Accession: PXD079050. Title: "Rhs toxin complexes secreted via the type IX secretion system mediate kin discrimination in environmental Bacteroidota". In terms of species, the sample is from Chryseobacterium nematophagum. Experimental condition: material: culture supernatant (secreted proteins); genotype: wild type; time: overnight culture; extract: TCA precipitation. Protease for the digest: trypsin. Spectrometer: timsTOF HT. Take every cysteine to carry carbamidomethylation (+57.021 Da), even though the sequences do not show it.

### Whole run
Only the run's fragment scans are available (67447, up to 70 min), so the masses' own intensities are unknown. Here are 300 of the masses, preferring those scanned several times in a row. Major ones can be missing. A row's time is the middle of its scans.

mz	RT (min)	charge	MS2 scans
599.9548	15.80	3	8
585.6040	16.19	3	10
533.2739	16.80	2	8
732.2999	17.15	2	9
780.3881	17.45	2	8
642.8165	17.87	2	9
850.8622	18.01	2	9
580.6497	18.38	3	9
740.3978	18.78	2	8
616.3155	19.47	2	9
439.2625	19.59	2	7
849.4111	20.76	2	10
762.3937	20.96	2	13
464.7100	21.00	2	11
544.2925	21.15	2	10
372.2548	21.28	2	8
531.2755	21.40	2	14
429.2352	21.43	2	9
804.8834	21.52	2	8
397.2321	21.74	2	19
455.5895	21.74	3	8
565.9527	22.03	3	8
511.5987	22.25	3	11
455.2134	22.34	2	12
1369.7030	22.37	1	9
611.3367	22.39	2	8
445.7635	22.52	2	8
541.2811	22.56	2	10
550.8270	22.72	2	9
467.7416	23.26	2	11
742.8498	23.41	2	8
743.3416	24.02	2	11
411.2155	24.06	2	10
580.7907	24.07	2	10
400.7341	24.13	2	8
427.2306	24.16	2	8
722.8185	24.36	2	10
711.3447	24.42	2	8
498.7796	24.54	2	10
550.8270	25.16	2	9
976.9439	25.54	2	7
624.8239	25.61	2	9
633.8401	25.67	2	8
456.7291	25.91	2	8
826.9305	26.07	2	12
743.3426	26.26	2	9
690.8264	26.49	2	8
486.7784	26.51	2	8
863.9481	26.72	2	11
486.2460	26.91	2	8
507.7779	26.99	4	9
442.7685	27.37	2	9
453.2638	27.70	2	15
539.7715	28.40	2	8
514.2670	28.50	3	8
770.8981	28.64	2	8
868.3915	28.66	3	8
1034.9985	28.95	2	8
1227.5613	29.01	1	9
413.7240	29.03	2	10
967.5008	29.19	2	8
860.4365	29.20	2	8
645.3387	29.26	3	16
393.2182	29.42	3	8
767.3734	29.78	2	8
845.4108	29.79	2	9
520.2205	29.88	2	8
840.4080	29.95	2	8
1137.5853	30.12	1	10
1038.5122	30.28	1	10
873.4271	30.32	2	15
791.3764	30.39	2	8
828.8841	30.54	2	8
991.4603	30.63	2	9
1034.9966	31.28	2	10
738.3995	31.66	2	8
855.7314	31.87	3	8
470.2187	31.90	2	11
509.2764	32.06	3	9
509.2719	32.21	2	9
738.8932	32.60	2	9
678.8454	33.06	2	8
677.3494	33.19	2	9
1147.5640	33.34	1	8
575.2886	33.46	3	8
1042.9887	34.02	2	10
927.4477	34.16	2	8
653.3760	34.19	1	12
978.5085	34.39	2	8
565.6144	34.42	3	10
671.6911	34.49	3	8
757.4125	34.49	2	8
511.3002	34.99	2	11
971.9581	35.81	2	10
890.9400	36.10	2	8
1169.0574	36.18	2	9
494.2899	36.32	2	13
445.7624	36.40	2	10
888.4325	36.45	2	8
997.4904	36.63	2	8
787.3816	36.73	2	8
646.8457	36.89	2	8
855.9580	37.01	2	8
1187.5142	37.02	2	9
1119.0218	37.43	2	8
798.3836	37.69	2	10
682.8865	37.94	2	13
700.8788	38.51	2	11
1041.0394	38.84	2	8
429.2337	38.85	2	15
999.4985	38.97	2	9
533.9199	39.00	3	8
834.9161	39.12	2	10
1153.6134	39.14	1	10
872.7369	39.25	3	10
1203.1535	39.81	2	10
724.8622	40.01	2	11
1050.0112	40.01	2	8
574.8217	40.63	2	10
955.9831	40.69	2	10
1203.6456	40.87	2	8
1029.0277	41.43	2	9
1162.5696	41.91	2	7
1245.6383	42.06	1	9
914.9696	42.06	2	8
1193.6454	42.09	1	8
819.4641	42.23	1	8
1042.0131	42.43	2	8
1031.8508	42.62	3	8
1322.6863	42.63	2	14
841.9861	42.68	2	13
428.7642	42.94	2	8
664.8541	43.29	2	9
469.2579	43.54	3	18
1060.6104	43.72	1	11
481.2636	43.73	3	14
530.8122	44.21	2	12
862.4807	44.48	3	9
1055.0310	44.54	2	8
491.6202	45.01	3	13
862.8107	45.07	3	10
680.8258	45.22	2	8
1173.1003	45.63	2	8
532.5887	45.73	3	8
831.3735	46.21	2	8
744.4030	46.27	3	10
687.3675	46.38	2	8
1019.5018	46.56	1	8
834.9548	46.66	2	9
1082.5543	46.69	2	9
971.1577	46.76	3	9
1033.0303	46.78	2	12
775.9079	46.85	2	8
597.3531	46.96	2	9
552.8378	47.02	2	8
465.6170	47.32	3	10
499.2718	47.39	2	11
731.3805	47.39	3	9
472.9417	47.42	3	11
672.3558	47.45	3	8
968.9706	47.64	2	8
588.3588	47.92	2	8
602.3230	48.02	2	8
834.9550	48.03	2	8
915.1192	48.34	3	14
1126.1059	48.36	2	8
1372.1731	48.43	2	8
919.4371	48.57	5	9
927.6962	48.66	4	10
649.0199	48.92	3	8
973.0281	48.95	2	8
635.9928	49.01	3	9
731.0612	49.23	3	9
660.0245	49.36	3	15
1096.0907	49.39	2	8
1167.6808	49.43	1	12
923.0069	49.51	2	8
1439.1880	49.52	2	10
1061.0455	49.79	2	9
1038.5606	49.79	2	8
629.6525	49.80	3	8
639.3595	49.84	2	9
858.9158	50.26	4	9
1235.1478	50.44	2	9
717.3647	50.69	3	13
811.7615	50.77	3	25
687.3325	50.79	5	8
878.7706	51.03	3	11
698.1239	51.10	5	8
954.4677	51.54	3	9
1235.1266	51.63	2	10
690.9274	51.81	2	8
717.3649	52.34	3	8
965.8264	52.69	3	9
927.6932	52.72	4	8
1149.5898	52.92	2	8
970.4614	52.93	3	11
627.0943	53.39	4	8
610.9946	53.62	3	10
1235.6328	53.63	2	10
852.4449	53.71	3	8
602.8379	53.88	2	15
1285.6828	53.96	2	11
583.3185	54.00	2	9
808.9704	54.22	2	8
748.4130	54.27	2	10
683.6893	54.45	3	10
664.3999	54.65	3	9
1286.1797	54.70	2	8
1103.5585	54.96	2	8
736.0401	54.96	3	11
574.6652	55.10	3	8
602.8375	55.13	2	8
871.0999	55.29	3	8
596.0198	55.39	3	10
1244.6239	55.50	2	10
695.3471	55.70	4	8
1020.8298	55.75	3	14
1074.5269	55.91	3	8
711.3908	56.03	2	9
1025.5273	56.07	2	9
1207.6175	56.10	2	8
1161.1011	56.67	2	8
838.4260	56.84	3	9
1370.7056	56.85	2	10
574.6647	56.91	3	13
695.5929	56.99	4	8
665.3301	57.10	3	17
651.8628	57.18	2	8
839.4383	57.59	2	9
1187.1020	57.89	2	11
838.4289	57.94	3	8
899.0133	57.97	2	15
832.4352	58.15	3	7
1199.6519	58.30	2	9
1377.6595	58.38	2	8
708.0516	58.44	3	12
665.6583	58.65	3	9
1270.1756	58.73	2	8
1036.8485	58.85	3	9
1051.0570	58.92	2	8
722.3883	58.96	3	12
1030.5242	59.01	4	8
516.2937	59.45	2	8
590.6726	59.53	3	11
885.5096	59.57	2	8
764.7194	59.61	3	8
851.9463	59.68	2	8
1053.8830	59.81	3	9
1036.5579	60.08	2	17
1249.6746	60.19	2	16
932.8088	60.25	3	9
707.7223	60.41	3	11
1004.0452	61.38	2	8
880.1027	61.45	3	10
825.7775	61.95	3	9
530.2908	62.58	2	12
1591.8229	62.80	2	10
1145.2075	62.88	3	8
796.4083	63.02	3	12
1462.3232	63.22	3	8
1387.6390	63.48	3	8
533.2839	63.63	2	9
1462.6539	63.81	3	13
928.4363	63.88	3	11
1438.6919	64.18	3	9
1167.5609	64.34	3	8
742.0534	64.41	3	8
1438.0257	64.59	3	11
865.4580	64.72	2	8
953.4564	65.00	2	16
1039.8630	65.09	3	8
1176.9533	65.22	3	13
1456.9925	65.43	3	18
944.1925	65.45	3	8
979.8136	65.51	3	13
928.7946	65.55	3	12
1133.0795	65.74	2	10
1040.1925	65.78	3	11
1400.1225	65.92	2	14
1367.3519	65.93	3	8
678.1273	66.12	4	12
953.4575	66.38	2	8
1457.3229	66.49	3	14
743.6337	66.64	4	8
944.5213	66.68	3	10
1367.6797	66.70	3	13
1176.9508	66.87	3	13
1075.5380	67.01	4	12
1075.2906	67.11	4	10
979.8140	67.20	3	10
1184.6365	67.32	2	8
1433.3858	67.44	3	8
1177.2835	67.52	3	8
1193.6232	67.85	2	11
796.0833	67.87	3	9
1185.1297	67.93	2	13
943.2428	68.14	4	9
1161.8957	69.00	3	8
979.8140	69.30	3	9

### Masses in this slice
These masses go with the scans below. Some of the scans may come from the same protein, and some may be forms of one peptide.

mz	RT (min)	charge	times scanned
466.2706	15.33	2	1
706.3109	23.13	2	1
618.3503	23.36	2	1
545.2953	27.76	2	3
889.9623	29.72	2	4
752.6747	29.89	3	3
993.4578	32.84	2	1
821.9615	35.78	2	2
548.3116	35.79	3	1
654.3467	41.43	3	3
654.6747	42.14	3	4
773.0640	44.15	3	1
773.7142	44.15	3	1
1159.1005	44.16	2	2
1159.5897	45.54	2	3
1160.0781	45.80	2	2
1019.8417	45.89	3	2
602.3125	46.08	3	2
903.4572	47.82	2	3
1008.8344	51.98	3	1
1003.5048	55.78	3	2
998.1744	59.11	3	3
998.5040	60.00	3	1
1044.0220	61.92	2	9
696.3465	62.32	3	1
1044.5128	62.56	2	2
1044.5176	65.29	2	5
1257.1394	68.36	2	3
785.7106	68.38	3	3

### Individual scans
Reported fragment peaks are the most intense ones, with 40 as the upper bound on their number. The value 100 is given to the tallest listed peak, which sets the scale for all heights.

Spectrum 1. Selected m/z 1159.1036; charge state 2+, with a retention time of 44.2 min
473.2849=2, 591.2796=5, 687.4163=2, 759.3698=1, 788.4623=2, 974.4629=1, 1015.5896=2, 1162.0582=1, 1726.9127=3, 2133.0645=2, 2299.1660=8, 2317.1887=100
Peptide call: IAYNEPATNGDGVNLTTIQGIR (90%)
From: T9SS C-terminal target domain-containing protein (D1632_04700, A0A3M7LCL1)
Fragment ions: 473.2849 is y4, 591.2796 is b5, 687.4163 is y6, 759.3698 is b7, 788.4623 is y7, 974.4629 is b9, 1015.5896 is y9, 1726.9127 is y17, 2133.0645 is y20, 2317.1887 is precursor

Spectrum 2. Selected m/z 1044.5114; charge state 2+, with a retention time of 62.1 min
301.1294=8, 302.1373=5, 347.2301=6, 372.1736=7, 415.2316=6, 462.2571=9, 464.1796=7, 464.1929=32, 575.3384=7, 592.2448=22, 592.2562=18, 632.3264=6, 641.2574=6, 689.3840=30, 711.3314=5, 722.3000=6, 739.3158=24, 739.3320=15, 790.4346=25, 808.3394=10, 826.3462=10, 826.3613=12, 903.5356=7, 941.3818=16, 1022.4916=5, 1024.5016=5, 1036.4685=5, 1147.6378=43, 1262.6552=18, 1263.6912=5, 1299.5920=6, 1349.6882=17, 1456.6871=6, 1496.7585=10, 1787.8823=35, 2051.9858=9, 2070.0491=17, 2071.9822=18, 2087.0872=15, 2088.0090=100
Peptide call: NWYQFSN[Deamidated]PFLTNLDLSK (99%)
From: T9SS C-terminal target domain-containing protein (D1632_04700, A0A3M7LCL1)
Fragment ions: 301.1294 is b2, 347.2301 is y3, 462.2571 is y4, 464.1929 is b3, 575.3384 is y5, 592.2562 is b4, 689.3840 is y6, 722.3000 is b5-17, 739.3158 is b5, 790.4346 is y7, 808.3394 is b6-18, 826.3462 is b6, 941.3818 is b7, 1147.6378 is y10, 1262.6552 is y11, 1349.6882 is y12, 1496.7585 is y13, 1787.8823 is y15, 2088.0090 is precursor

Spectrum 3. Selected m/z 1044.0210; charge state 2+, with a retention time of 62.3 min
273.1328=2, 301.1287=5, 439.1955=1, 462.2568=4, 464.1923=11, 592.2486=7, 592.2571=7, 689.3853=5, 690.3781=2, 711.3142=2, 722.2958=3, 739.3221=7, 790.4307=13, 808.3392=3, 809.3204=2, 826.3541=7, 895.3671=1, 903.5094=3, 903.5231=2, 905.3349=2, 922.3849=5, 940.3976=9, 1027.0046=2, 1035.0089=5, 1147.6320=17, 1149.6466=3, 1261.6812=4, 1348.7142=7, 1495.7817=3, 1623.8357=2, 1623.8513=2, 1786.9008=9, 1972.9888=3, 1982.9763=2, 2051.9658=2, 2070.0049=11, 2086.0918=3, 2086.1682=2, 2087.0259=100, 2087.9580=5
Compared with scan 2, this peptide measures about 0.98 Da lighter. Recurring here: that scan's b3, b4, b5, b6, y4, y6, y7 and y10. Moved by the same mass: scan 2's b7 to 940.3976, y11 to 1261.6812, y12 to 1348.7142, y13 to 1495.7817, y15 to 1786.9008.
Peptide call: NWYQFSNPFLTNLDLSK (99%)
From: T9SS C-terminal target domain-containing protein (D1632_04700, A0A3M7LCL1)
Fragment ions: 273.1328 is a2, 301.1287 is b2, 439.1955 is internal-YQF, 462.2568 is y4, 464.1923 is b3, 592.2486 is b4, 689.3853 is y6, 722.2958 is b5-17, 739.3221 is b5, 790.4307 is y7, 808.3392 is b6-18, 809.3204 is b6-17, 826.3541 is b6, 903.5094 is y8, 922.3849 is b7-18, 940.3976 is b7, 1035.0089 is precursor-18(2+), 1147.6320 is y10, 1261.6812 is y11, 1348.7142 is y12, 1495.7817 is y13, 1623.8357 is y14, 1786.9008 is y15, 1972.9888 is y16, 2087.0259 is precursor

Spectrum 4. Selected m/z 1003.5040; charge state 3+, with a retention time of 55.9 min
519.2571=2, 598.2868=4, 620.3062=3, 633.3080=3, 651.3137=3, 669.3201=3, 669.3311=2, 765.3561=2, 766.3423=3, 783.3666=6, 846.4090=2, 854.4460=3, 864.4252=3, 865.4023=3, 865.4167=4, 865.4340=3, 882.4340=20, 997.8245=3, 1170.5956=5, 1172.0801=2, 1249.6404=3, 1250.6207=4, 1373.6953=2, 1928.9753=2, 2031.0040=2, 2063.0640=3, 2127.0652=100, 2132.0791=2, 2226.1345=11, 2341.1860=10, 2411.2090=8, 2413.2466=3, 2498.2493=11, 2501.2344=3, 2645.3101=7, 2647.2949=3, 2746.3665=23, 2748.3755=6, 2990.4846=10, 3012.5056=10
Peptide call: YVTFSANVPTGDVDYLM[Oxidation]VRPMGTFAIK (60%); or YVTFSANVPTGDVDYLMVRPM[Oxidation]GTFAIK (30%)
The peaks do not settle the modification site.
From: T9SS C-terminal target domain-containing protein (D1632_04700, A0A3M7LCL1)
Fragment ions (best match): 598.2868 is b5, 651.3137 is b6-18, 669.3201 is b6, 765.3561 is b7-18, 766.3423 is b7-17, 783.3666 is b7, 854.4460 is a8, 864.4252 is b8-18, 865.4023 is b8-17, 882.4340 is b8, 997.8245 is precursor-17(3+), 1170.5956 is y21(2+), 1249.6404 is y23(2+), 1373.6953 is y25(2+), 1928.9753 is y17, 2063.0640 is y19-64, 2127.0652 is y19, 2226.1345 is y20, 2411.2090 is y22, 2498.2493 is y23, 2645.3101 is y24, 2746.3665 is y25

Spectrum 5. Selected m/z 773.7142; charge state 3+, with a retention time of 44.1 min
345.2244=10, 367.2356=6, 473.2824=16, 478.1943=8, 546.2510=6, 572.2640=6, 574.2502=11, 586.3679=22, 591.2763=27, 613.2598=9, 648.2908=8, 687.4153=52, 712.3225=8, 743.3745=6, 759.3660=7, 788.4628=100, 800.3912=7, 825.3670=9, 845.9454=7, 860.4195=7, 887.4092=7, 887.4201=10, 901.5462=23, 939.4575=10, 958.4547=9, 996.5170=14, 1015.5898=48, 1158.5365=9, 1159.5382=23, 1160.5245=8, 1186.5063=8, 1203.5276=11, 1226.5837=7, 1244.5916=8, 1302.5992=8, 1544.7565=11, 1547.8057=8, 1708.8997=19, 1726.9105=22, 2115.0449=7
Peptide call: IAYNEPATN[Deamidated]GDGVNLTTIQGIR picked at isotope +1 (85%)
From: T9SS C-terminal target domain-containing protein (D1632_04700, A0A3M7LCL1)
Fragment ions: 345.2244 is y3, 473.2824 is y4, 478.1943 is internal-AYNE, 574.2502 is b5-17, 586.3679 is y5, 591.2763 is b5, 687.4153 is y6, 759.3660 is b7, 788.4628 is y7, 860.4195 is b8, 901.5462 is y8, 1015.5898 is y9, 1186.5063 is b12-18

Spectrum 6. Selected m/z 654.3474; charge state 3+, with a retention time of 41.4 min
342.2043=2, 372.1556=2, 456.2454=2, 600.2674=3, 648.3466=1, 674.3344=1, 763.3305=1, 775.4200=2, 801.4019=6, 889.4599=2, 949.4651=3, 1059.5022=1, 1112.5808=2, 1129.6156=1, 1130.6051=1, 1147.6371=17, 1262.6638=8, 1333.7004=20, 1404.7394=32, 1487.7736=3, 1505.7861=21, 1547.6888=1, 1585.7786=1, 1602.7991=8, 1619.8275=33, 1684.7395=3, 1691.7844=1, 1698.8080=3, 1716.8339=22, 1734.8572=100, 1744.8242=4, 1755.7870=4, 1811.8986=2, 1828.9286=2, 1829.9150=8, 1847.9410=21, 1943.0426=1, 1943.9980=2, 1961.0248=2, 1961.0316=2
Peptide call: LLDNTAADQLNFSNLRR (99%)
From: T9SS C-terminal target domain-containing protein (D1632_04700, A0A3M7LCL1)
Fragment ions: 342.2043 is b3, 456.2454 is b4, 648.3466 is precursor-18(3+), 775.4200 is y6-17, 889.4599 is y7-17, 1129.6156 is y9-18, 1130.6051 is y9-17, 1147.6371 is y9, 1262.6638 is y10, 1333.7004 is y11, 1404.7394 is y12, 1487.7736 is y13-18, 1505.7861 is y13, 1602.7991 is y14-17, 1619.8275 is y14, 1716.8339 is y15-18, 1734.8572 is y15, 1829.9150 is y16-18, 1847.9410 is y16, 1961.0248 is precursor

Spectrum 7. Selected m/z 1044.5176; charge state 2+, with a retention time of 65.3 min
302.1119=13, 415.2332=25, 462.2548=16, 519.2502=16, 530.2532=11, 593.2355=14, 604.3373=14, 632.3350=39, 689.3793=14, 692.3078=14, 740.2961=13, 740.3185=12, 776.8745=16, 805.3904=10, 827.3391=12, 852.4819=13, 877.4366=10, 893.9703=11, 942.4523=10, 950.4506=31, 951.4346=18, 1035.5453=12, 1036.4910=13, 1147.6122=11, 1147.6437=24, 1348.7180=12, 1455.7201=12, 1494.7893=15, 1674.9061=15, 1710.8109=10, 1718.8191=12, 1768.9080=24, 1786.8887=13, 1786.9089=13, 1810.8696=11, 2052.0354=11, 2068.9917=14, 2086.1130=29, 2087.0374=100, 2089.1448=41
The same precursor as scan 2, but 3 min later. A modification may sit on another residue here, which would move the fragments between the two sites. Recurring here: scan 2's y4, y6 and y10.
Peptide call: N[Deamidated]WYQFSNPFLTNLDLSK (75%)
From: T9SS C-terminal target domain-containing protein (D1632_04700, A0A3M7LCL1), if the peptide is right
Fragment ions: 302.1119 is b2, 462.2548 is y4, 593.2355 is b4, 689.3793 is y6, 740.2961 is b5, 827.3391 is b6, 893.9703 is y15(2+), 1147.6437 is y10, 1348.7180 is y12, 1768.9080 is y15-18, 1786.9089 is y15

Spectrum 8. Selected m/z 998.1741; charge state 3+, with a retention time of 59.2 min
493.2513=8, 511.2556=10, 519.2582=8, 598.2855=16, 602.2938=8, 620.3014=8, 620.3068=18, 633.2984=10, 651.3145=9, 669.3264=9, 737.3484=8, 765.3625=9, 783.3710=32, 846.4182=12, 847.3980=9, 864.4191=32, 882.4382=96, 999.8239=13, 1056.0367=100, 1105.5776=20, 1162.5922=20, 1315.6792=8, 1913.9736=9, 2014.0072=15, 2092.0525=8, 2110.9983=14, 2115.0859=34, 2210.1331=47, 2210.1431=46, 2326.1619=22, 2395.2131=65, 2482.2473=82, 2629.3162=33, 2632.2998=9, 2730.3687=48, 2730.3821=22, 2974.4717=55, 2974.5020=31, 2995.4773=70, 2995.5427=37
Peptide call: YVTFSANVPTGDVDYLMVRPMGTFAIK (90%)
From: T9SS C-terminal target domain-containing protein (D1632_04700, A0A3M7LCL1)
Fragment ions: 511.2556 is b4, 598.2855 is b5, 651.3145 is b6-18, 669.3264 is b6, 765.3625 is b7-18, 783.3710 is b7, 864.4191 is b8-18, 882.4382 is b8, 1056.0367 is y19(2+), 1105.5776 is y20(2+), 1162.5922 is y21(2+), 2014.0072 is y18, 2210.1331 is y20, 2395.2131 is y22, 2482.2473 is y23, 2629.3162 is y24, 2730.3687 is y25

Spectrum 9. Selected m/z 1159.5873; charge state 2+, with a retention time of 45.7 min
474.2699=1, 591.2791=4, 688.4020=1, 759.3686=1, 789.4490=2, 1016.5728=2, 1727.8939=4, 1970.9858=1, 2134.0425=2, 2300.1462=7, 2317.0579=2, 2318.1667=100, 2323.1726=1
Against scan 1, this peptide measures about 0.97 Da heavier. Recurring here: scan 1's b5 and b7. Moved by the same mass: that scan's y9 to 1016.5728, y17 to 1727.8939, y20 to 2134.0425.
Peptide call: IAYNEPATNGDGVNLTTIQ[Deamidated]GIR (85%)
From: T9SS C-terminal target domain-containing protein (D1632_04700, A0A3M7LCL1)
Fragment ions: 474.2699 is y4, 591.2791 is b5, 688.4020 is y6, 759.3686 is b7, 789.4490 is y7, 1016.5728 is y9, 1727.8939 is y17, 1970.9858 is y19, 2134.0425 is y20, 2318.1667 is precursor

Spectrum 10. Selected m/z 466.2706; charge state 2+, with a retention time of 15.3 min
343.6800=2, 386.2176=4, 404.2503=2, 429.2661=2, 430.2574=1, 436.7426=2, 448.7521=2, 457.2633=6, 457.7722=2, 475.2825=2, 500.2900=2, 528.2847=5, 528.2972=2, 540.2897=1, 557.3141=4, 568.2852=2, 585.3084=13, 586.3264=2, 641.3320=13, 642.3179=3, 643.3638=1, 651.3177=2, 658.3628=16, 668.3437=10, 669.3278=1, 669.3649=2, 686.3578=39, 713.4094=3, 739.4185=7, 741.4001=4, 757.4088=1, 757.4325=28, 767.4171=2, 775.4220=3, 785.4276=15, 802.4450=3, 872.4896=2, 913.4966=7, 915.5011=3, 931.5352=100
Peptide call: RGATAAGTVK (99%)
From: T9SS C-terminal target domain-containing protein (D1632_04700, A0A3M7LCL1)
Fragment ions: 343.6800 is b8(2+), 386.2176 is b4, 404.2503 is y4, 457.2633 is precursor-18(2+), 475.2825 is y5, 500.2900 is a6, 528.2847 is b6, 557.3141 is a7, 568.2852 is b7-17, 585.3084 is b7, 658.3628 is a8, 668.3437 is b8-18, 669.3278 is b8-17, 686.3578 is b8, 757.4088 is y9-18, 757.4325 is a9, 767.4171 is b9-18, 775.4220 is y9, 785.4276 is b9, 931.5352 is precursor

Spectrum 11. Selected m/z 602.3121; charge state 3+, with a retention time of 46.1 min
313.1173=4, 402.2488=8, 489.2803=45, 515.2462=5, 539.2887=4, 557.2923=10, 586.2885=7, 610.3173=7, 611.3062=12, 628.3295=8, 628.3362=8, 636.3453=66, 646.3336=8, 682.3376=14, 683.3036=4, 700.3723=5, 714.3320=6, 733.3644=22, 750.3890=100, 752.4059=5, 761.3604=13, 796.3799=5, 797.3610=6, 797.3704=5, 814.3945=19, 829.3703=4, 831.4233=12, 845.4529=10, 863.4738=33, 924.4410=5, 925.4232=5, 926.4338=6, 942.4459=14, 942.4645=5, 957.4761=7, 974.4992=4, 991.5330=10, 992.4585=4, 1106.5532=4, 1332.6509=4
Peptide call: LLDNTAADQLNFSNLR (99%)
From: T9SS C-terminal target domain-containing protein (D1632_04700, A0A3M7LCL1)
Fragment ions: 402.2488 is y3, 489.2803 is y4, 557.2923 is b5, 610.3173 is b6-18, 611.3062 is b6-17, 628.3295 is b6, 636.3453 is y5, 682.3376 is b7-17, 733.3644 is y6-17, 750.3890 is y6, 796.3799 is b8-18, 797.3704 is b8-17, 814.3945 is b8, 863.4738 is y7, 924.4410 is b9-18, 925.4232 is b9-17, 926.4338 is b9-17 isotope, 942.4459 is b9, 974.4992 is y8-17, 991.5330 is y8, 1106.5532 is y9, 1332.6509 is y12-17

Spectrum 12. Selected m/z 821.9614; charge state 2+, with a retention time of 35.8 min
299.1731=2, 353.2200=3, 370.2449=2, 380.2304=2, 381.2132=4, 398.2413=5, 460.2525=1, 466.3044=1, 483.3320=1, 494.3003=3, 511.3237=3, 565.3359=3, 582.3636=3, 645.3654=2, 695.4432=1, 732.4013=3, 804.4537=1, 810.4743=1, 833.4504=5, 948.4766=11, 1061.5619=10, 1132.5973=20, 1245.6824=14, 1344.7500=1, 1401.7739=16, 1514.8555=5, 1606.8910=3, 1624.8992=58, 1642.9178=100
Peptide call: QIGVIALDTSGKEVGR (99%)
From: T9SS C-terminal target domain-containing protein (D1632_04700, A0A3M7LCL1)
Fragment ions: 299.1731 is b3, 370.2449 is a4, 380.2304 is b4-18, 381.2132 is b4-17, 398.2413 is b4, 460.2525 is y4, 483.3320 is a5, 494.3003 is b5-17, 511.3237 is b5, 565.3359 is b6-17, 582.3636 is b6, 645.3654 is y6, 695.4432 is b7, 732.4013 is y7, 810.4743 is b8, 833.4504 is y8, 948.4766 is y9, 1061.5619 is y10, 1132.5973 is y11, 1245.6824 is y12, 1344.7500 is y13, 1401.7739 is y14, 1514.8555 is y15, 1642.9178 is precursor

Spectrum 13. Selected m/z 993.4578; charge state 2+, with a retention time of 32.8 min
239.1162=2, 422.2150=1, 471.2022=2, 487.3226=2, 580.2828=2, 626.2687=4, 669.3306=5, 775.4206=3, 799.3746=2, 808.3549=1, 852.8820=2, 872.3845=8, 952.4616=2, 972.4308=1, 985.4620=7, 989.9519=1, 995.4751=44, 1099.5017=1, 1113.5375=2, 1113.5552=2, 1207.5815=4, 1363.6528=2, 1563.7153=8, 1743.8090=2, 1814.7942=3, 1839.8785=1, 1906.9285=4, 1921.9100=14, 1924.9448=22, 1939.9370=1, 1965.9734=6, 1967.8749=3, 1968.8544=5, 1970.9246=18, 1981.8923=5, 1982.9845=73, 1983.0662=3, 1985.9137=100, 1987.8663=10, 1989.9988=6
Peptide call: AVNHGTYQ[Deamidated]QIGM[Oxidation]PFYDK (50%); or AVNHGTYQQIGM[Oxidation]PFYDK picked at isotope +1 (5%)
A deamidated peptide is hard to tell from a heavier isotope of the unmodified one.
From: T9SS C-terminal target domain-containing protein (D1632_04700, A0A3M7LCL1), if the peptide is right
Fragment ions (best match): 422.2150 is b4, 580.2828 is b6, 669.3306 is y5, 872.3845 is b8, 1113.5375 is b10, 1985.9137 is precursor

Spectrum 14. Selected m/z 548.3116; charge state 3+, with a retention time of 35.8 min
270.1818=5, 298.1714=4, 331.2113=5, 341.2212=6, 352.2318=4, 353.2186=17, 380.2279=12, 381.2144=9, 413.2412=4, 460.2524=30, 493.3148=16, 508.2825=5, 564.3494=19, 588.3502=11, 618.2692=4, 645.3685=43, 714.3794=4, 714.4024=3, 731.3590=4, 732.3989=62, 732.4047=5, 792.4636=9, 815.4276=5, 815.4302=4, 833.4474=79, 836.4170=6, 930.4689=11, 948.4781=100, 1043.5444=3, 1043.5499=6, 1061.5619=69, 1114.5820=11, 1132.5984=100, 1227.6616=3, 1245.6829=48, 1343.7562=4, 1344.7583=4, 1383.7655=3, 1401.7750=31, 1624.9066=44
The same neutral mass as scan 12, at another charge and at about the same time. Recurring here: that scan's y7, y8, y9, y10, y11, y12, y13 and y14.
Peptide call: QIGVIALDTSGKEVGR (99%)
From: T9SS C-terminal target domain-containing protein (D1632_04700, A0A3M7LCL1)
Fragment ions: 270.1818 is internal-IGV, 331.2113 is y3, 341.2212 is internal-GVIA, 380.2279 is b4-18, 381.2144 is b4-17, 413.2412 is internal-IALD, 460.2524 is y4, 493.3148 is b5-18, 564.3494 is b6-18, 588.3502 is y5, 645.3685 is y6, 732.3989 is y7, 792.4636 is b8-18, 833.4474 is y8, 930.4689 is y9-18, 948.4781 is y9, 1043.5499 is y10-18, 1061.5619 is y10, 1114.5820 is y11-18, 1132.5984 is y11, 1227.6616 is y12-18, 1245.6829 is y12, 1344.7583 is y13, 1383.7655 is y14-18, 1401.7750 is y14

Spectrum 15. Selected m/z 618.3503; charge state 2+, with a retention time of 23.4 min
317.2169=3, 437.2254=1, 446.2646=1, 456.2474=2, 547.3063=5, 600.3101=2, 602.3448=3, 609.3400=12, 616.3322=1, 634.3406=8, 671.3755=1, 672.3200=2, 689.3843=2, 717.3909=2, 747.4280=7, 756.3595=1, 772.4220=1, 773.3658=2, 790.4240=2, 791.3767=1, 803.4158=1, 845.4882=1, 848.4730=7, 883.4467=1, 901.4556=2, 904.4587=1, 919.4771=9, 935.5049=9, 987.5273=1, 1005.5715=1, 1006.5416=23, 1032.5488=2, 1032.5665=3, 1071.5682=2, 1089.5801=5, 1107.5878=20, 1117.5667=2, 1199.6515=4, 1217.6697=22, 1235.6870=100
Peptide call: KTASTLSTELGK (99%)
From: T9SS C-terminal target domain-containing protein (D1632_04700, A0A3M7LCL1)
Fragment ions: 317.2169 is y3, 446.2646 is y4, 547.3063 is y5, 602.3448 is b6, 609.3400 is precursor-18(2+), 616.3322 is y6-18, 634.3406 is y6, 671.3755 is b7-18, 689.3843 is b7, 747.4280 is y7, 772.4220 is b8-18, 790.4240 is b8, 848.4730 is y8, 901.4556 is b9-18, 919.4771 is b9, 935.5049 is y9, 1006.5416 is y10, 1032.5488 is b10, 1071.5682 is b11-18, 1089.5801 is b11, 1107.5878 is y11, 1235.6870 is precursor

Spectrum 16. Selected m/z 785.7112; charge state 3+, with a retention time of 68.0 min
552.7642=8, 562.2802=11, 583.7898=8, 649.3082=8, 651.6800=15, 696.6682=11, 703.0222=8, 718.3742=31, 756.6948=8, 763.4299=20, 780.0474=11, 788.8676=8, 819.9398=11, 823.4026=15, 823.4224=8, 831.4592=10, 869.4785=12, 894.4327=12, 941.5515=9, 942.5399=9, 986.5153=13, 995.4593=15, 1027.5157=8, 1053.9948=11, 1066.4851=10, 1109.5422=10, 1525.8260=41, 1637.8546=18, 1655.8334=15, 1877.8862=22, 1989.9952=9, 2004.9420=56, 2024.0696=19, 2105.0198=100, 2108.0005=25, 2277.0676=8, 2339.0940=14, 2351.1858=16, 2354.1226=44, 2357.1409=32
Peptide call: SYVQDNFHIAAGGTAWQGTFGK (90%)
From: T9SS C-terminal target domain-containing protein (D1632_04700, A0A3M7LCL1)
Fragment ions: 552.7642 is b9(2+), 756.6948 is y21(3+), 780.0474 is precursor-17(3+), 823.4026 is y7, 894.4327 is y8, 1109.5422 is y11, 1877.8862 is y18, 2004.9420 is b19, 2105.0198 is y20

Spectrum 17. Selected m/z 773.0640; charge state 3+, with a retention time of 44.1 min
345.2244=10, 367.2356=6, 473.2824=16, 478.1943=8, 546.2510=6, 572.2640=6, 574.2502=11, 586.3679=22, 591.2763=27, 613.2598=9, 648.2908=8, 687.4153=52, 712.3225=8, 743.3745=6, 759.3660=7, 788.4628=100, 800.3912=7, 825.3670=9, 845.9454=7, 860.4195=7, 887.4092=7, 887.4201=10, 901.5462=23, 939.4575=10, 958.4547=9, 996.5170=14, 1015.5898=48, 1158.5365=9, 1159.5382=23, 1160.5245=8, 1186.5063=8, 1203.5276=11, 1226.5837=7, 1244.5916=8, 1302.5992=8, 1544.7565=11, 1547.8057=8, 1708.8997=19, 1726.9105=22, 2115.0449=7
The same neutral mass as scan 1, at another charge and at about the same time. The peaks in common include that scan's b5, b7, y4, y6, y7, y9 and y17.
Peptide call: IAYNEPATNGDGVNLTTIQGIR (99%)
From: T9SS C-terminal target domain-containing protein (D1632_04700, A0A3M7LCL1)
Fragment ions: 345.2244 is y3, 473.2824 is y4, 478.1943 is internal-AYNE, 574.2502 is b5-17, 586.3679 is y5, 591.2763 is b5, 687.4153 is y6, 759.3660 is b7, 788.4628 is y7, 860.4195 is b8, 901.5462 is y8, 1015.5898 is y9, 1186.5063 is b12-17, 1203.5276 is b12, 1302.5992 is b13, 1708.8997 is y17-18, 1726.9105 is y17, 2115.0449 is y20-18

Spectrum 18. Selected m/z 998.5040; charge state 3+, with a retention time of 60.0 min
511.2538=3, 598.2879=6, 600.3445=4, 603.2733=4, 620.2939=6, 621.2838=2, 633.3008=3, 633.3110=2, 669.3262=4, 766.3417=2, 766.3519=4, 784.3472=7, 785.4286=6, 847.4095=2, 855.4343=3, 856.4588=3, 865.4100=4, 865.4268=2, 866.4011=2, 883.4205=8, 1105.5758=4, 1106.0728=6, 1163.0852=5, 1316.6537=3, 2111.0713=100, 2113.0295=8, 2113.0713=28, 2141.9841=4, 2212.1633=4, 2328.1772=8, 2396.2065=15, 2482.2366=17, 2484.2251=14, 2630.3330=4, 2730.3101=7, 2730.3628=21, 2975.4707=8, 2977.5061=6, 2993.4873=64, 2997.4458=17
Relative to scan 8, the neutral mass is about 0.99 Da heavier. Shared peaks include scan 8's b4, b5, b6 and y20(2+). Shifted by that mass, divided by the ion's charge: that scan's b7 to 784.3472, b8 to 883.4205, y21(2+) to 1163.0852, y22 to 2396.2065.
Peptide call: YVTFSAN[Deamidated]VPTGDVDYLMVRPMGTFAIK (60%)
From: T9SS C-terminal target domain-containing protein (D1632_04700, A0A3M7LCL1), if the peptide is right
Fragment ions: 511.2538 is b4, 598.2879 is b5, 669.3262 is b6, 766.3417 is b7-18, 784.3472 is b7, 865.4100 is b8-18, 866.4011 is b8-17, 883.4205 is b8, 1105.5758 is y20(2+), 1106.0728 is y20(2+) isotope, 1163.0852 is y21(2+), 2111.0713 is y19, 2396.2065 is y22, 2993.4873 is precursor

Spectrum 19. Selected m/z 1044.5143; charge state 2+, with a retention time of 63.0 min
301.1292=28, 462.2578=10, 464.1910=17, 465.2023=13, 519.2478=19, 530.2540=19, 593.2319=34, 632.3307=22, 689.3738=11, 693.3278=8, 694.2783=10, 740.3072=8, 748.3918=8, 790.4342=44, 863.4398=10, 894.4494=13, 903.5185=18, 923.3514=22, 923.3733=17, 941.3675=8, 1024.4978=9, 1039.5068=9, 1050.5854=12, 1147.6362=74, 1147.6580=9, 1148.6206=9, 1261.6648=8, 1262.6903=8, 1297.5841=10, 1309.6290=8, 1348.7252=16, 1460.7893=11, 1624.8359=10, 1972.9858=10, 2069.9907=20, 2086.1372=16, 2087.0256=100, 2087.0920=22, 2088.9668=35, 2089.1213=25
Same precursor as scan 2. A modification may sit on another residue here, which would move the fragments between the two sites. The peaks in common include that scan's b2, b3, b7, y4, y6, y7 and y10.
Peptide call: NWYQ[Deamidated]FSNPFLTNLDLSK (99%)
From: T9SS C-terminal target domain-containing protein (D1632_04700, A0A3M7LCL1)
Fragment ions: 301.1292 is b2, 462.2578 is y4, 464.1910 is b3, 593.2319 is b4, 689.3738 is y6, 740.3072 is b5, 748.3918 is y13(2+), 790.4342 is y7, 894.4494 is y15(2+), 903.5185 is y8, 923.3733 is b7-18, 941.3675 is b7, 1050.5854 is y9, 1147.6362 is y10, 1261.6648 is y11, 1348.7252 is y12, 1624.8359 is y14

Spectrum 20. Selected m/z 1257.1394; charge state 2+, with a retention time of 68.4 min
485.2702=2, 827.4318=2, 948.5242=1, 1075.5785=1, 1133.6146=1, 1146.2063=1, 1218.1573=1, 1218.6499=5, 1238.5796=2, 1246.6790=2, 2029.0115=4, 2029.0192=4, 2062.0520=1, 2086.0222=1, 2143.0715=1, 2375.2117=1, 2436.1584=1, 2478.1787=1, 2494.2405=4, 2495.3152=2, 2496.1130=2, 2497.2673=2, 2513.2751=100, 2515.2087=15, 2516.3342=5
Peptide call: LGVTNPGTAYYMLGGAGLDVTSVTR (60%)
From: T9SS C-terminal target domain-containing protein (D1632_04700, A0A3M7LCL1), if the peptide is right
Fragment ions: 485.2702 is b5, 1075.5785 is y11, 2029.0115 is y20, 2143.0715 is y21, 2513.2751 is precursor

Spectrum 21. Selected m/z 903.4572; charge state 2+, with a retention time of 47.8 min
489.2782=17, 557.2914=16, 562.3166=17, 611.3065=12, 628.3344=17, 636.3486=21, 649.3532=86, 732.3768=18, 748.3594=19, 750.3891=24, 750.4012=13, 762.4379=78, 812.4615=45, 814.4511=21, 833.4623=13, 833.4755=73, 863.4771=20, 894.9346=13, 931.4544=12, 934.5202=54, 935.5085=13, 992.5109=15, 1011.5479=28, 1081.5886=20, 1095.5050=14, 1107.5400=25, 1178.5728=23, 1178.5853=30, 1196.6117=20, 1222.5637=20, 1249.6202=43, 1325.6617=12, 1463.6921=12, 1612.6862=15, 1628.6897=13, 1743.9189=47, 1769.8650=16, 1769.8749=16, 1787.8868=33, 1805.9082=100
Against scan 11, this peptide measures about 0.99 Da heavier. Shared peaks include scan 11's b5, b6, y4, y5, y6 and y7. Shifted by that mass: that scan's y8 to 992.5109, y9 to 1107.5400.
Peptide call: LLDNTAADQ[Deamidated]LNFSNLR (99%)
From: T9SS C-terminal target domain-containing protein (D1632_04700, A0A3M7LCL1)
Fragment ions: 489.2782 is y4, 557.2914 is b5, 611.3065 is b6-17, 628.3344 is b6, 636.3486 is y5, 732.3768 is y6-18, 750.3891 is y6, 863.4771 is y7, 894.9346 is precursor-17(2+), 992.5109 is y8, 1107.5400 is y9, 1178.5853 is y10, 1249.6202 is y11, 1805.9082 is precursor

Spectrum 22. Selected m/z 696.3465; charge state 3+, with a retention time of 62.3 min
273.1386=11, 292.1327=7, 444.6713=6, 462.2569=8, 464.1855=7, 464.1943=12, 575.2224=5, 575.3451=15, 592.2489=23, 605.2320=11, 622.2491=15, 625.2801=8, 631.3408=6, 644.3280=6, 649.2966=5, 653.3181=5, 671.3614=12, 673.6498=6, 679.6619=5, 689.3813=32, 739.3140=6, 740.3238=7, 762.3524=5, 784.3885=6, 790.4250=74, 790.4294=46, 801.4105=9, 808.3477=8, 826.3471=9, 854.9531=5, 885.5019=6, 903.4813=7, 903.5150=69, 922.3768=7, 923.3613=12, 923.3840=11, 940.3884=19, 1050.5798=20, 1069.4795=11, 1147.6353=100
Same neutral mass as scan 3, in a different charge state and at about the same time. The peaks in common include that scan's b5, b6, b7, y4, y6, y7, y8 and y10.
Peptide call: NWYQFSNPFLTNLDLSK (99%)
From: T9SS C-terminal target domain-containing protein (D1632_04700, A0A3M7LCL1)
Fragment ions: 273.1386 is a2, 462.2569 is y4, 464.1943 is b3, 575.2224 is b4-17, 575.3451 is y5, 592.2489 is b4, 625.2801 is internal-WYQF, 631.3408 is y11(2+), 671.3614 is y6-18, 689.3813 is y6, 739.3140 is b5, 790.4294 is y7, 808.3477 is b6-18, 826.3471 is b6, 885.5019 is y8-18, 903.5150 is y8, 922.3768 is b7-18, 923.3613 is b7-17, 940.3884 is b7, 1050.5798 is y9, 1147.6353 is y10

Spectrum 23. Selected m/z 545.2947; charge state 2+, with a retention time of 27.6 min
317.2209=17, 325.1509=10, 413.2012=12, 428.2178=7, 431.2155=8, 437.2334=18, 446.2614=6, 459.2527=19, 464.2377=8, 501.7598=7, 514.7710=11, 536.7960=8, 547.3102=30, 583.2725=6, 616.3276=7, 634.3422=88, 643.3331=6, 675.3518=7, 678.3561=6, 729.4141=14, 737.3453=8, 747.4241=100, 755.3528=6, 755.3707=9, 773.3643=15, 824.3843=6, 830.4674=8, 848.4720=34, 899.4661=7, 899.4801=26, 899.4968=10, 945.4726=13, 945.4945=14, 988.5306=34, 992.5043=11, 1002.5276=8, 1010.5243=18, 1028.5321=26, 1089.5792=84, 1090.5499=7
Relative to scan 15, the neutral mass is about 146.11 Da lighter. The peaks in common include that scan's y3, y4, y5, y6, y7 and y8. Moved by the same mass: scan 15's b9 to 773.3643 (b8 here).
Peptide call: TAS[Dehydrated]TLSTELGK (65%); or TAST[Dehydrated]LSTELGK (25%)
The peaks do not settle the modification site.
From: T9SS C-terminal target domain-containing protein (D1632_04700, A0A3M7LCL1)
Fragment ions (best match): 317.2209 is y3, 325.1509 is b4-18, 431.2155 is internal-LSTE, 446.2614 is y4, 459.2527 is y9(2+), 547.3102 is y5, 616.3276 is y6-18, 634.3422 is y6, 729.4141 is y7-18, 747.4241 is y7, 755.3528 is b8-18, 773.3643 is b8, 830.4674 is y8-18, 848.4720 is y8, 899.4801 is y9-18, 988.5306 is y10, 1089.5792 is precursor

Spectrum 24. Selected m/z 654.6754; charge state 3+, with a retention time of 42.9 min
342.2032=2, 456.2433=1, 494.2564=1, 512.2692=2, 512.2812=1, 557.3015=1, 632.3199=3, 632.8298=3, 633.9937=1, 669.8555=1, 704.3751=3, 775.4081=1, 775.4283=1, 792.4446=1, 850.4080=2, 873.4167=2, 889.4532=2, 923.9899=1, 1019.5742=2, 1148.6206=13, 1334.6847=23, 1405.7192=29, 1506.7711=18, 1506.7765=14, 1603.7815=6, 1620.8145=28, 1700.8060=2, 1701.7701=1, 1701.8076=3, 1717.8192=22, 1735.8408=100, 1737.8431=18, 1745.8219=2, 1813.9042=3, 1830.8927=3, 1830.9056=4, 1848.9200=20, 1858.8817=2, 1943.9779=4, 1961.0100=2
Against scan 6, this peptide measures about 0.98 Da heavier. The peaks in common include that scan's b3 and b4. Moved by the same mass: that scan's y9 to 1148.6206, y11 to 1334.6847, y12 to 1405.7192, y13 to 1506.7711, y14 to 1620.8145.
Peptide call: LLDNTAADQ[Deamidated]LNFSNLRR (90%); or LLDNTAADQLN[Deamidated]FSNLRR (5%)
The peaks do not settle the modification site.
From: T9SS C-terminal target domain-containing protein (D1632_04700, A0A3M7LCL1)
Fragment ions (best match): 342.2032 is b3, 456.2433 is b4, 557.3015 is b5, 632.3199 is y10(2+), 775.4283 is y6-17, 792.4446 is y6, 1019.5742 is y8, 1148.6206 is y9, 1334.6847 is y11, 1405.7192 is y12, 1506.7711 is y13, 1603.7815 is y14-17, 1620.8145 is y14, 1717.8192 is y15-18, 1735.8408 is y15, 1830.9056 is y16-18, 1848.9200 is y16

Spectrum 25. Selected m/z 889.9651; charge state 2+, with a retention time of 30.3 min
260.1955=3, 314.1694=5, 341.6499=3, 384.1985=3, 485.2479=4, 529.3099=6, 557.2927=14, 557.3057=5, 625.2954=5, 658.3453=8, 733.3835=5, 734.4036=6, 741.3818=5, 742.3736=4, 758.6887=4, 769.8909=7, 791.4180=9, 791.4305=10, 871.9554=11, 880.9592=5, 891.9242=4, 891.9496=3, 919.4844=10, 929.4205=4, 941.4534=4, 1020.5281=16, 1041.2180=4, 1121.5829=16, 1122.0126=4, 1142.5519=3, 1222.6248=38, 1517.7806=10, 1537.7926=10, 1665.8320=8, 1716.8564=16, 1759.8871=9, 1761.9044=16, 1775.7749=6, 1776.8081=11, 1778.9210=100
Peptide call: LEASGVTTTQGGTGSTAIK (99%)
From: T9SS C-terminal target domain-containing protein (D1632_04700, A0A3M7LCL1)
Fragment ions: 260.1955 is y2, 314.1694 is b3, 557.2927 is b6, 658.3453 is b7, 733.3835 is y16(2+), 734.4036 is y8, 741.3818 is b8-18, 791.4305 is y9, 880.9592 is precursor-18(2+), 919.4844 is y10, 1020.5281 is y11, 1121.5829 is y12, 1222.6248 is y13, 1665.8320 is y18, 1778.9210 is precursor

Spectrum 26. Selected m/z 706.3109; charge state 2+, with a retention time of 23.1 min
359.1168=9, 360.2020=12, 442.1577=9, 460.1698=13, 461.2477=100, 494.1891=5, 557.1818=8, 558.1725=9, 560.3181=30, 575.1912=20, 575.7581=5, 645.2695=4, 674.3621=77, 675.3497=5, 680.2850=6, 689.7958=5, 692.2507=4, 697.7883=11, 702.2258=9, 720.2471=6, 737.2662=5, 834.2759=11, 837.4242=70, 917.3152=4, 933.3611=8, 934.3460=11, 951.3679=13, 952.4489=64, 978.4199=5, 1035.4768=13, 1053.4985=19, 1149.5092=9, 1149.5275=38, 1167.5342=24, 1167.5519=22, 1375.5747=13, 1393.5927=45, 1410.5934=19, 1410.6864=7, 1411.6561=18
Peptide call: DENTDYNVTANR (99%)
From: T9SS C-terminal target domain-containing protein (D1632_04700, A0A3M7LCL1)
Fragment ions: 359.1168 is b3, 360.2020 is y3, 442.1577 is b4-18, 460.1698 is b4, 461.2477 is y4, 494.1891 is internal-NTDY, 557.1818 is b5-18, 558.1725 is b5-17, 560.3181 is y5, 575.1912 is b5, 575.7581 is y10-17(2+), 674.3621 is y6, 697.7883 is precursor-17(2+), 720.2471 is b6-18, 834.2759 is b7-18, 837.4242 is y7, 933.3611 is b8-18, 934.3460 is b8-17, 951.3679 is b8, 952.4489 is y8, 1035.4768 is y9-18, 1053.4985 is y9, 1149.5275 is y10-18, 1167.5342 is y10

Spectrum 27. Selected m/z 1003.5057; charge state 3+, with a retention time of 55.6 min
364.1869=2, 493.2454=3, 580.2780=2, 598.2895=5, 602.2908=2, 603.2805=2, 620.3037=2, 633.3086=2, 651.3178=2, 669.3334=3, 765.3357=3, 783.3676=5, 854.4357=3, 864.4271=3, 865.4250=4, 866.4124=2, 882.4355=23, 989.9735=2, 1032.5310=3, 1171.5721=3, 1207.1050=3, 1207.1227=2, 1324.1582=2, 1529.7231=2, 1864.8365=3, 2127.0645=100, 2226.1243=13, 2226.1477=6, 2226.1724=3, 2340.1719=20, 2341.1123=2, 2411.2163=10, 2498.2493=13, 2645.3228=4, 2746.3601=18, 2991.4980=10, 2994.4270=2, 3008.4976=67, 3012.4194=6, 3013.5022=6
Relative to scan 8, the neutral mass is about 15.99 Da heavier. Recurring here: that scan's b5, b7 and b8. Shifted by that mass: scan 8's y20 to 2226.1243, y22 to 2411.2163, y23 to 2498.2493, y24 to 2645.3228, y25 to 2746.3601.
Peptide call: YVTFSANVPTGDVDYLM[Oxidation]VRPMGTFAIK (55%); or YVTFSANVPTGDVDYLMVRPM[Oxidation]GTFAIK (30%)
The peaks do not settle the modification site.
From: T9SS C-terminal target domain-containing protein (D1632_04700, A0A3M7LCL1)
Fragment ions (best match): 364.1869 is b3, 493.2454 is b4-18, 580.2780 is b5-18, 598.2895 is b5, 651.3178 is b6-18, 783.3676 is b7, 854.4357 is a8, 864.4271 is b8-18, 882.4355 is b8, 2127.0645 is y19, 2226.1243 is y20, 2340.1719 is y21, 2411.2163 is y22, 2498.2493 is y23, 2645.3228 is y24, 2746.3601 is y25, 3008.4976 is precursor

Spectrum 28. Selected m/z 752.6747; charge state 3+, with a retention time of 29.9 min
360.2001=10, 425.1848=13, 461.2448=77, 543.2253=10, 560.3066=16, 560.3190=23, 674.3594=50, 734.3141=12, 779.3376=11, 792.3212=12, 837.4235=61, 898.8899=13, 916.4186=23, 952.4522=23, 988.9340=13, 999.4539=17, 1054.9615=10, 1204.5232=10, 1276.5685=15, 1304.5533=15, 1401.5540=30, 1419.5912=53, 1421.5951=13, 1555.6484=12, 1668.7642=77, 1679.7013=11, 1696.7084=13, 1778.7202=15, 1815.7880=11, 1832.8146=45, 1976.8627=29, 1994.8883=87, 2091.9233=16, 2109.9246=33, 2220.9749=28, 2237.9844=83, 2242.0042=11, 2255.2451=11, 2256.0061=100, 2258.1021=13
Relative to scan 26, this peptide measures about 844.40 Da heavier. The peaks in common include that scan's y3, y4, y5, y6, y7 and y8. Shifted by that mass: that scan's b4 to 1304.5533 (b10 here), b5 to 1419.5912 (b11 here).
Peptide call: FNYYTRDENTDYNVTANR (99%)
From: T9SS C-terminal target domain-containing protein (D1632_04700, A0A3M7LCL1)
Fragment ions: 360.2001 is y3, 425.1848 is b3, 461.2448 is y4, 560.3190 is y5, 674.3594 is y6, 837.4235 is y7, 916.4186 is y15(2+), 952.4522 is y8, 988.9340 is y16-18(2+), 1054.9615 is y17(2+), 1276.5685 is a10, 1304.5533 is b10, 1419.5912 is b11, 1668.7642 is y14, 1696.7084 is b13, 1778.7202 is b14-17, 1976.8627 is y16-18, 1994.8883 is y16, 2091.9233 is y17-17, 2256.0061 is precursor

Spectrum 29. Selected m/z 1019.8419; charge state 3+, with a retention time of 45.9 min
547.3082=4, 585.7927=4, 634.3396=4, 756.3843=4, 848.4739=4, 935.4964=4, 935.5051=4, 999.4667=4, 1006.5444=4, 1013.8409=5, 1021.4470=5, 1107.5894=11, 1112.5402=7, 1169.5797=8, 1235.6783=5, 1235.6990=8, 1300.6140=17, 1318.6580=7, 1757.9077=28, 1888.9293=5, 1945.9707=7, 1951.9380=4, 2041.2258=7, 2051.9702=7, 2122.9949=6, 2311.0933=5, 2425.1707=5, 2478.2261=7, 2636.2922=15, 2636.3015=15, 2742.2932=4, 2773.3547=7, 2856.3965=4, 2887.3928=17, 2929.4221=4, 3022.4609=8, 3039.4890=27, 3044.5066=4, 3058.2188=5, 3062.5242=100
Against scan 15, this peptide measures about 1821.82 Da heavier. Shared peaks include scan 15's y5, y6, y8, y9, y10 and y11.
Peptide call: AVNHGTYQQIGMPFYDKTASTLSTELGK (99%)
From: T9SS C-terminal target domain-containing protein (D1632_04700, A0A3M7LCL1)
Fragment ions: 547.3082 is y5, 634.3396 is y6, 848.4739 is y8, 935.5051 is y9, 999.4667 is b9, 1006.5444 is y10, 1013.8409 is precursor-18(3+), 1107.5894 is y11, 1112.5402 is b10, 1169.5797 is b11, 1235.6783 is y12, 1300.6140 is b12, 1318.6580 is y24(2+), 1757.9077 is y16, 1888.9293 is y17, 1945.9707 is y18, 2051.9702 is b18, 2122.9949 is b19, 2311.0933 is b21, 2478.2261 is y22, 2636.2922 is y24, 2773.3547 is y25, 2887.3928 is y26

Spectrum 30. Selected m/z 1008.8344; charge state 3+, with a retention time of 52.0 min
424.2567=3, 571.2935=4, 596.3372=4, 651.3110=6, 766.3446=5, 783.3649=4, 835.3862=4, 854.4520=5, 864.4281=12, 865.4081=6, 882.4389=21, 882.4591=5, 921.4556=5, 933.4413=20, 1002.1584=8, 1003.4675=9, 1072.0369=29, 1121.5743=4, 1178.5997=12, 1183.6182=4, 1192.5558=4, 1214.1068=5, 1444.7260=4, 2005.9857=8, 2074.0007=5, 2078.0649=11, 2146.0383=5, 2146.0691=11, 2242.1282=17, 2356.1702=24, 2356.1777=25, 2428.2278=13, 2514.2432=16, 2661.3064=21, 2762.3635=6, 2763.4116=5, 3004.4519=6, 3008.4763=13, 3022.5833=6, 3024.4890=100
Compared with scan 8, the neutral mass is about 31.98 Da heavier. The peaks in common include that scan's b7 and b8. Shifted by that mass, divided by the ion's charge: that scan's y19(2+) to 1072.0369, y20(2+) to 1121.5743, y21(2+) to 1178.5997, y23 to 2514.2432, y24 to 2661.3064.
Peptide call: YVTFSANVPTGDVDYLM[Oxidation]VRPM[Oxidation]GTFAIK (90%)
From: T9SS C-terminal target domain-containing protein (D1632_04700, A0A3M7LCL1)
Fragment ions: 651.3110 is b6-18, 766.3446 is b7-17, 783.3649 is b7, 864.4281 is b8-18, 865.4081 is b8-17, 882.4389 is b8, 921.4556 is y25(3+), 1072.0369 is y19(2+), 1121.5743 is y20(2+), 1178.5997 is y21(2+), 1214.1068 is y22(2+), 2242.1282 is b20, 2356.1702 is y21, 2514.2432 is y23, 2661.3064 is y24, 2762.3635 is y25, 3024.4890 is precursor

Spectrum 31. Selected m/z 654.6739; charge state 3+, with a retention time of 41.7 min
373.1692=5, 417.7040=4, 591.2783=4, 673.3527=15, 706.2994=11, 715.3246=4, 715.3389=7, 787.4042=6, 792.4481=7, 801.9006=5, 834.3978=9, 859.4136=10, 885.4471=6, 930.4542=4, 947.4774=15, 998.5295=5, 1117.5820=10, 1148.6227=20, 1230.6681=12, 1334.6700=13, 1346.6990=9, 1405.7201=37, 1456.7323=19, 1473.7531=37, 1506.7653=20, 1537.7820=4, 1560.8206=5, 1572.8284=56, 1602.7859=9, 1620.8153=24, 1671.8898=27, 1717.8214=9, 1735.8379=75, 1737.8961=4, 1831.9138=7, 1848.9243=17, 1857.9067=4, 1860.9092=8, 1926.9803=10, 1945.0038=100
The same precursor as scan 24. A modification may sit on another residue here, which would move the fragments between the two sites. Recurring here: scan 24's y6, y9, y11, y12, y13, y14, y15 and y16.
Peptide call: LLDNTAADQLN[Deamidated]FSNLRR (50%); or LLDNTAADQ[Deamidated]LNFSNLRR (40%)
The peaks do not settle the modification site.
From: T9SS C-terminal target domain-containing protein (D1632_04700, A0A3M7LCL1)
Fragment ions (best match): 792.4481 is y6, 801.9006 is y14-18(2+), 859.4136 is y15-18(2+), 885.4471 is b16-18(2+), 1148.6227 is y9, 1334.6700 is y11, 1405.7201 is y12, 1506.7653 is y13, 1602.7859 is y14-18, 1620.8153 is y14, 1717.8214 is y15-18, 1735.8379 is y15, 1848.9243 is y16

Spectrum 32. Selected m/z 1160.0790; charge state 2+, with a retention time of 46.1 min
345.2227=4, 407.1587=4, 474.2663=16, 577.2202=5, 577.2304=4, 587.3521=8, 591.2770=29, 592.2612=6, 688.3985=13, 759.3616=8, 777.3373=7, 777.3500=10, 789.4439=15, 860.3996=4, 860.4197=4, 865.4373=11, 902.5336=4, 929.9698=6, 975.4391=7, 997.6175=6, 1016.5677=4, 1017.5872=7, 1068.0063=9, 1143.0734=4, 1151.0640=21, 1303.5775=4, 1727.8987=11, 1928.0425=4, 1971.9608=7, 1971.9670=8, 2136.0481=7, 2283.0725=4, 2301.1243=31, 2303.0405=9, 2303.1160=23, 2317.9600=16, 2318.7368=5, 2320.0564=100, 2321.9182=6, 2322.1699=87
Against scan 9, this peptide measures about 0.98 Da heavier. Shared peaks include scan 9's b5, b7, y4, y6, y7 and y9. Shifted by that mass: that scan's y19 to 1971.9608.
Peptide call: IAYNEPATN[Deamidated]GDGVNLTTIQ[Deamidated]GIR (85%); or IAYN[Deamidated]EPATNGDGVNLTTIQ[Deamidated]GIR (10%)
The peaks do not settle the modification site.
From: T9SS C-terminal target domain-containing protein (D1632_04700, A0A3M7LCL1)
Fragment ions (best match): 345.2227 is y3, 407.1587 is internal-YNE, 474.2663 is y4, 587.3521 is y5, 591.2770 is b5, 688.3985 is y6, 759.3616 is b7, 789.4439 is y7, 860.4197 is b8, 902.5336 is y8, 975.4391 is b9, 1016.5677 is y9, 1068.0063 is y20(2+), 1151.0640 is precursor-18(2+), 1303.5775 is b13, 1971.9608 is y19

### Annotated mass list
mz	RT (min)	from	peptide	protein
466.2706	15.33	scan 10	RGATAAGTVK	T9SS C-terminal target domain-containing protein (A0A3M7LCL1)
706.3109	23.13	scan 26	DENTDYNVTANR	T9SS C-terminal target domain-containing protein (A0A3M7LCL1)
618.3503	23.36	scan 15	KTASTLSTELGK	T9SS C-terminal target domain-containing protein (A0A3M7LCL1)
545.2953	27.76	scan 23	TAS[Dehydrated]TLSTELGK (site uncertain)	T9SS C-terminal target domain-containing protein (A0A3M7LCL1)
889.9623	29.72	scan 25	LEASGVTTTQGGTGSTAIK	T9SS C-terminal target domain-containing protein (A0A3M7LCL1)
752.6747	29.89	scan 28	FNYYTRDENTDYNVTANR	T9SS C-terminal target domain-containing protein (A0A3M7LCL1)
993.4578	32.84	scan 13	AVNHGTYQ[Deamidated]QIGM[Oxidation]PFYDK (uncertain)	T9SS C-terminal target domain-containing protein (A0A3M7LCL1), if the peptide is right
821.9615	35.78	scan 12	QIGVIALDTSGKEVGR	T9SS C-terminal target domain-containing protein (A0A3M7LCL1)
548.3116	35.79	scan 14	QIGVIALDTSGKEVGR	T9SS C-terminal target domain-containing protein (A0A3M7LCL1)
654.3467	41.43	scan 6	LLDNTAADQLNFSNLRR	T9SS C-terminal target domain-containing protein (A0A3M7LCL1)
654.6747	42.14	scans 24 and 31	LLDNTAADQ[Deamidated]LNFSNLRR (site uncertain)	T9SS C-terminal target domain-containing protein (A0A3M7LCL1)
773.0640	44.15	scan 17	IAYNEPATNGDGVNLTTIQGIR	T9SS C-terminal target domain-containing protein (A0A3M7LCL1)
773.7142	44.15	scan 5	IAYNEPATN[Deamidated]GDGVNLTTIQGIR picked at isotope +1	T9SS C-terminal target domain-containing protein (A0A3M7LCL1)
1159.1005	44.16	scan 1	IAYNEPATNGDGVNLTTIQGIR	T9SS C-terminal target domain-containing protein (A0A3M7LCL1)
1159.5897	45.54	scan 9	IAYNEPATNGDGVNLTTIQ[Deamidated]GIR	T9SS C-terminal target domain-containing protein (A0A3M7LCL1)
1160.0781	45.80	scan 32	IAYNEPATN[Deamidated]GDGVNLTTIQ[Deamidated]GIR (site uncertain)	T9SS C-terminal target domain-containing protein (A0A3M7LCL1)
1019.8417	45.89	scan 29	AVNHGTYQQIGMPFYDKTASTLSTELGK	T9SS C-terminal target domain-containing protein (A0A3M7LCL1)
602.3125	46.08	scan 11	LLDNTAADQLNFSNLR	T9SS C-terminal target domain-containing protein (A0A3M7LCL1)
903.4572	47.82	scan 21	LLDNTAADQ[Deamidated]LNFSNLR	T9SS C-terminal target domain-containing protein (A0A3M7LCL1)
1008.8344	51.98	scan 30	YVTFSANVPTGDVDYLM[Oxidation]VRPM[Oxidation]GTFAIK	T9SS C-terminal target domain-containing protein (A0A3M7LCL1)
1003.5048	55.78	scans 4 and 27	YVTFSANVPTGDVDYLM[Oxidation]VRPMGTFAIK (site uncertain)	T9SS C-terminal target domain-containing protein (A0A3M7LCL1)
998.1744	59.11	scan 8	YVTFSANVPTGDVDYLMVRPMGTFAIK	T9SS C-terminal target domain-containing protein (A0A3M7LCL1)
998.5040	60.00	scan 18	YVTFSAN[Deamidated]VPTGDVDYLMVRPMGTFAIK (uncertain)	T9SS C-terminal target domain-containing protein (A0A3M7LCL1), if the peptide is right
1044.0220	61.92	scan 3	NWYQFSNPFLTNLDLSK	T9SS C-terminal target domain-containing protein (A0A3M7LCL1)
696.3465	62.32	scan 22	NWYQFSNPFLTNLDLSK	T9SS C-terminal target domain-containing protein (A0A3M7LCL1)
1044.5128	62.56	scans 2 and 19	NWYQFSN[Deamidated]PFLTNLDLSK	T9SS C-terminal target domain-containing protein (A0A3M7LCL1)
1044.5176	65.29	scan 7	N[Deamidated]WYQFSNPFLTNLDLSK (uncertain)	T9SS C-terminal target domain-containing protein (A0A3M7LCL1), if the peptide is right
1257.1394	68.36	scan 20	LGVTNPGTAYYMLGGAGLDVTSVTR (uncertain)	T9SS C-terminal target domain-containing protein (A0A3M7LCL1), if the peptide is right
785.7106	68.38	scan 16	SYVQDNFHIAAGGTAWQGTFGK	T9SS C-terminal target domain-containing protein (A0A3M7LCL1)

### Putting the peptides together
- Scans 1, 2, 3, 4, 5, 6, 8, 9, 10, 11, 12, 14, 15, 16, 17, 19, 21, 22, 23, 24, 25, 26, 27, 28, 29, 30, 31 and 32: 14 peptides of T9SS C-terminal target domain-containing protein (D1632_04700, A0A3M7LCL1). These scans cover residues 138-165 and 261-427 of its 653 residues. Scans 7, 13, 18 and 20 may belong here too.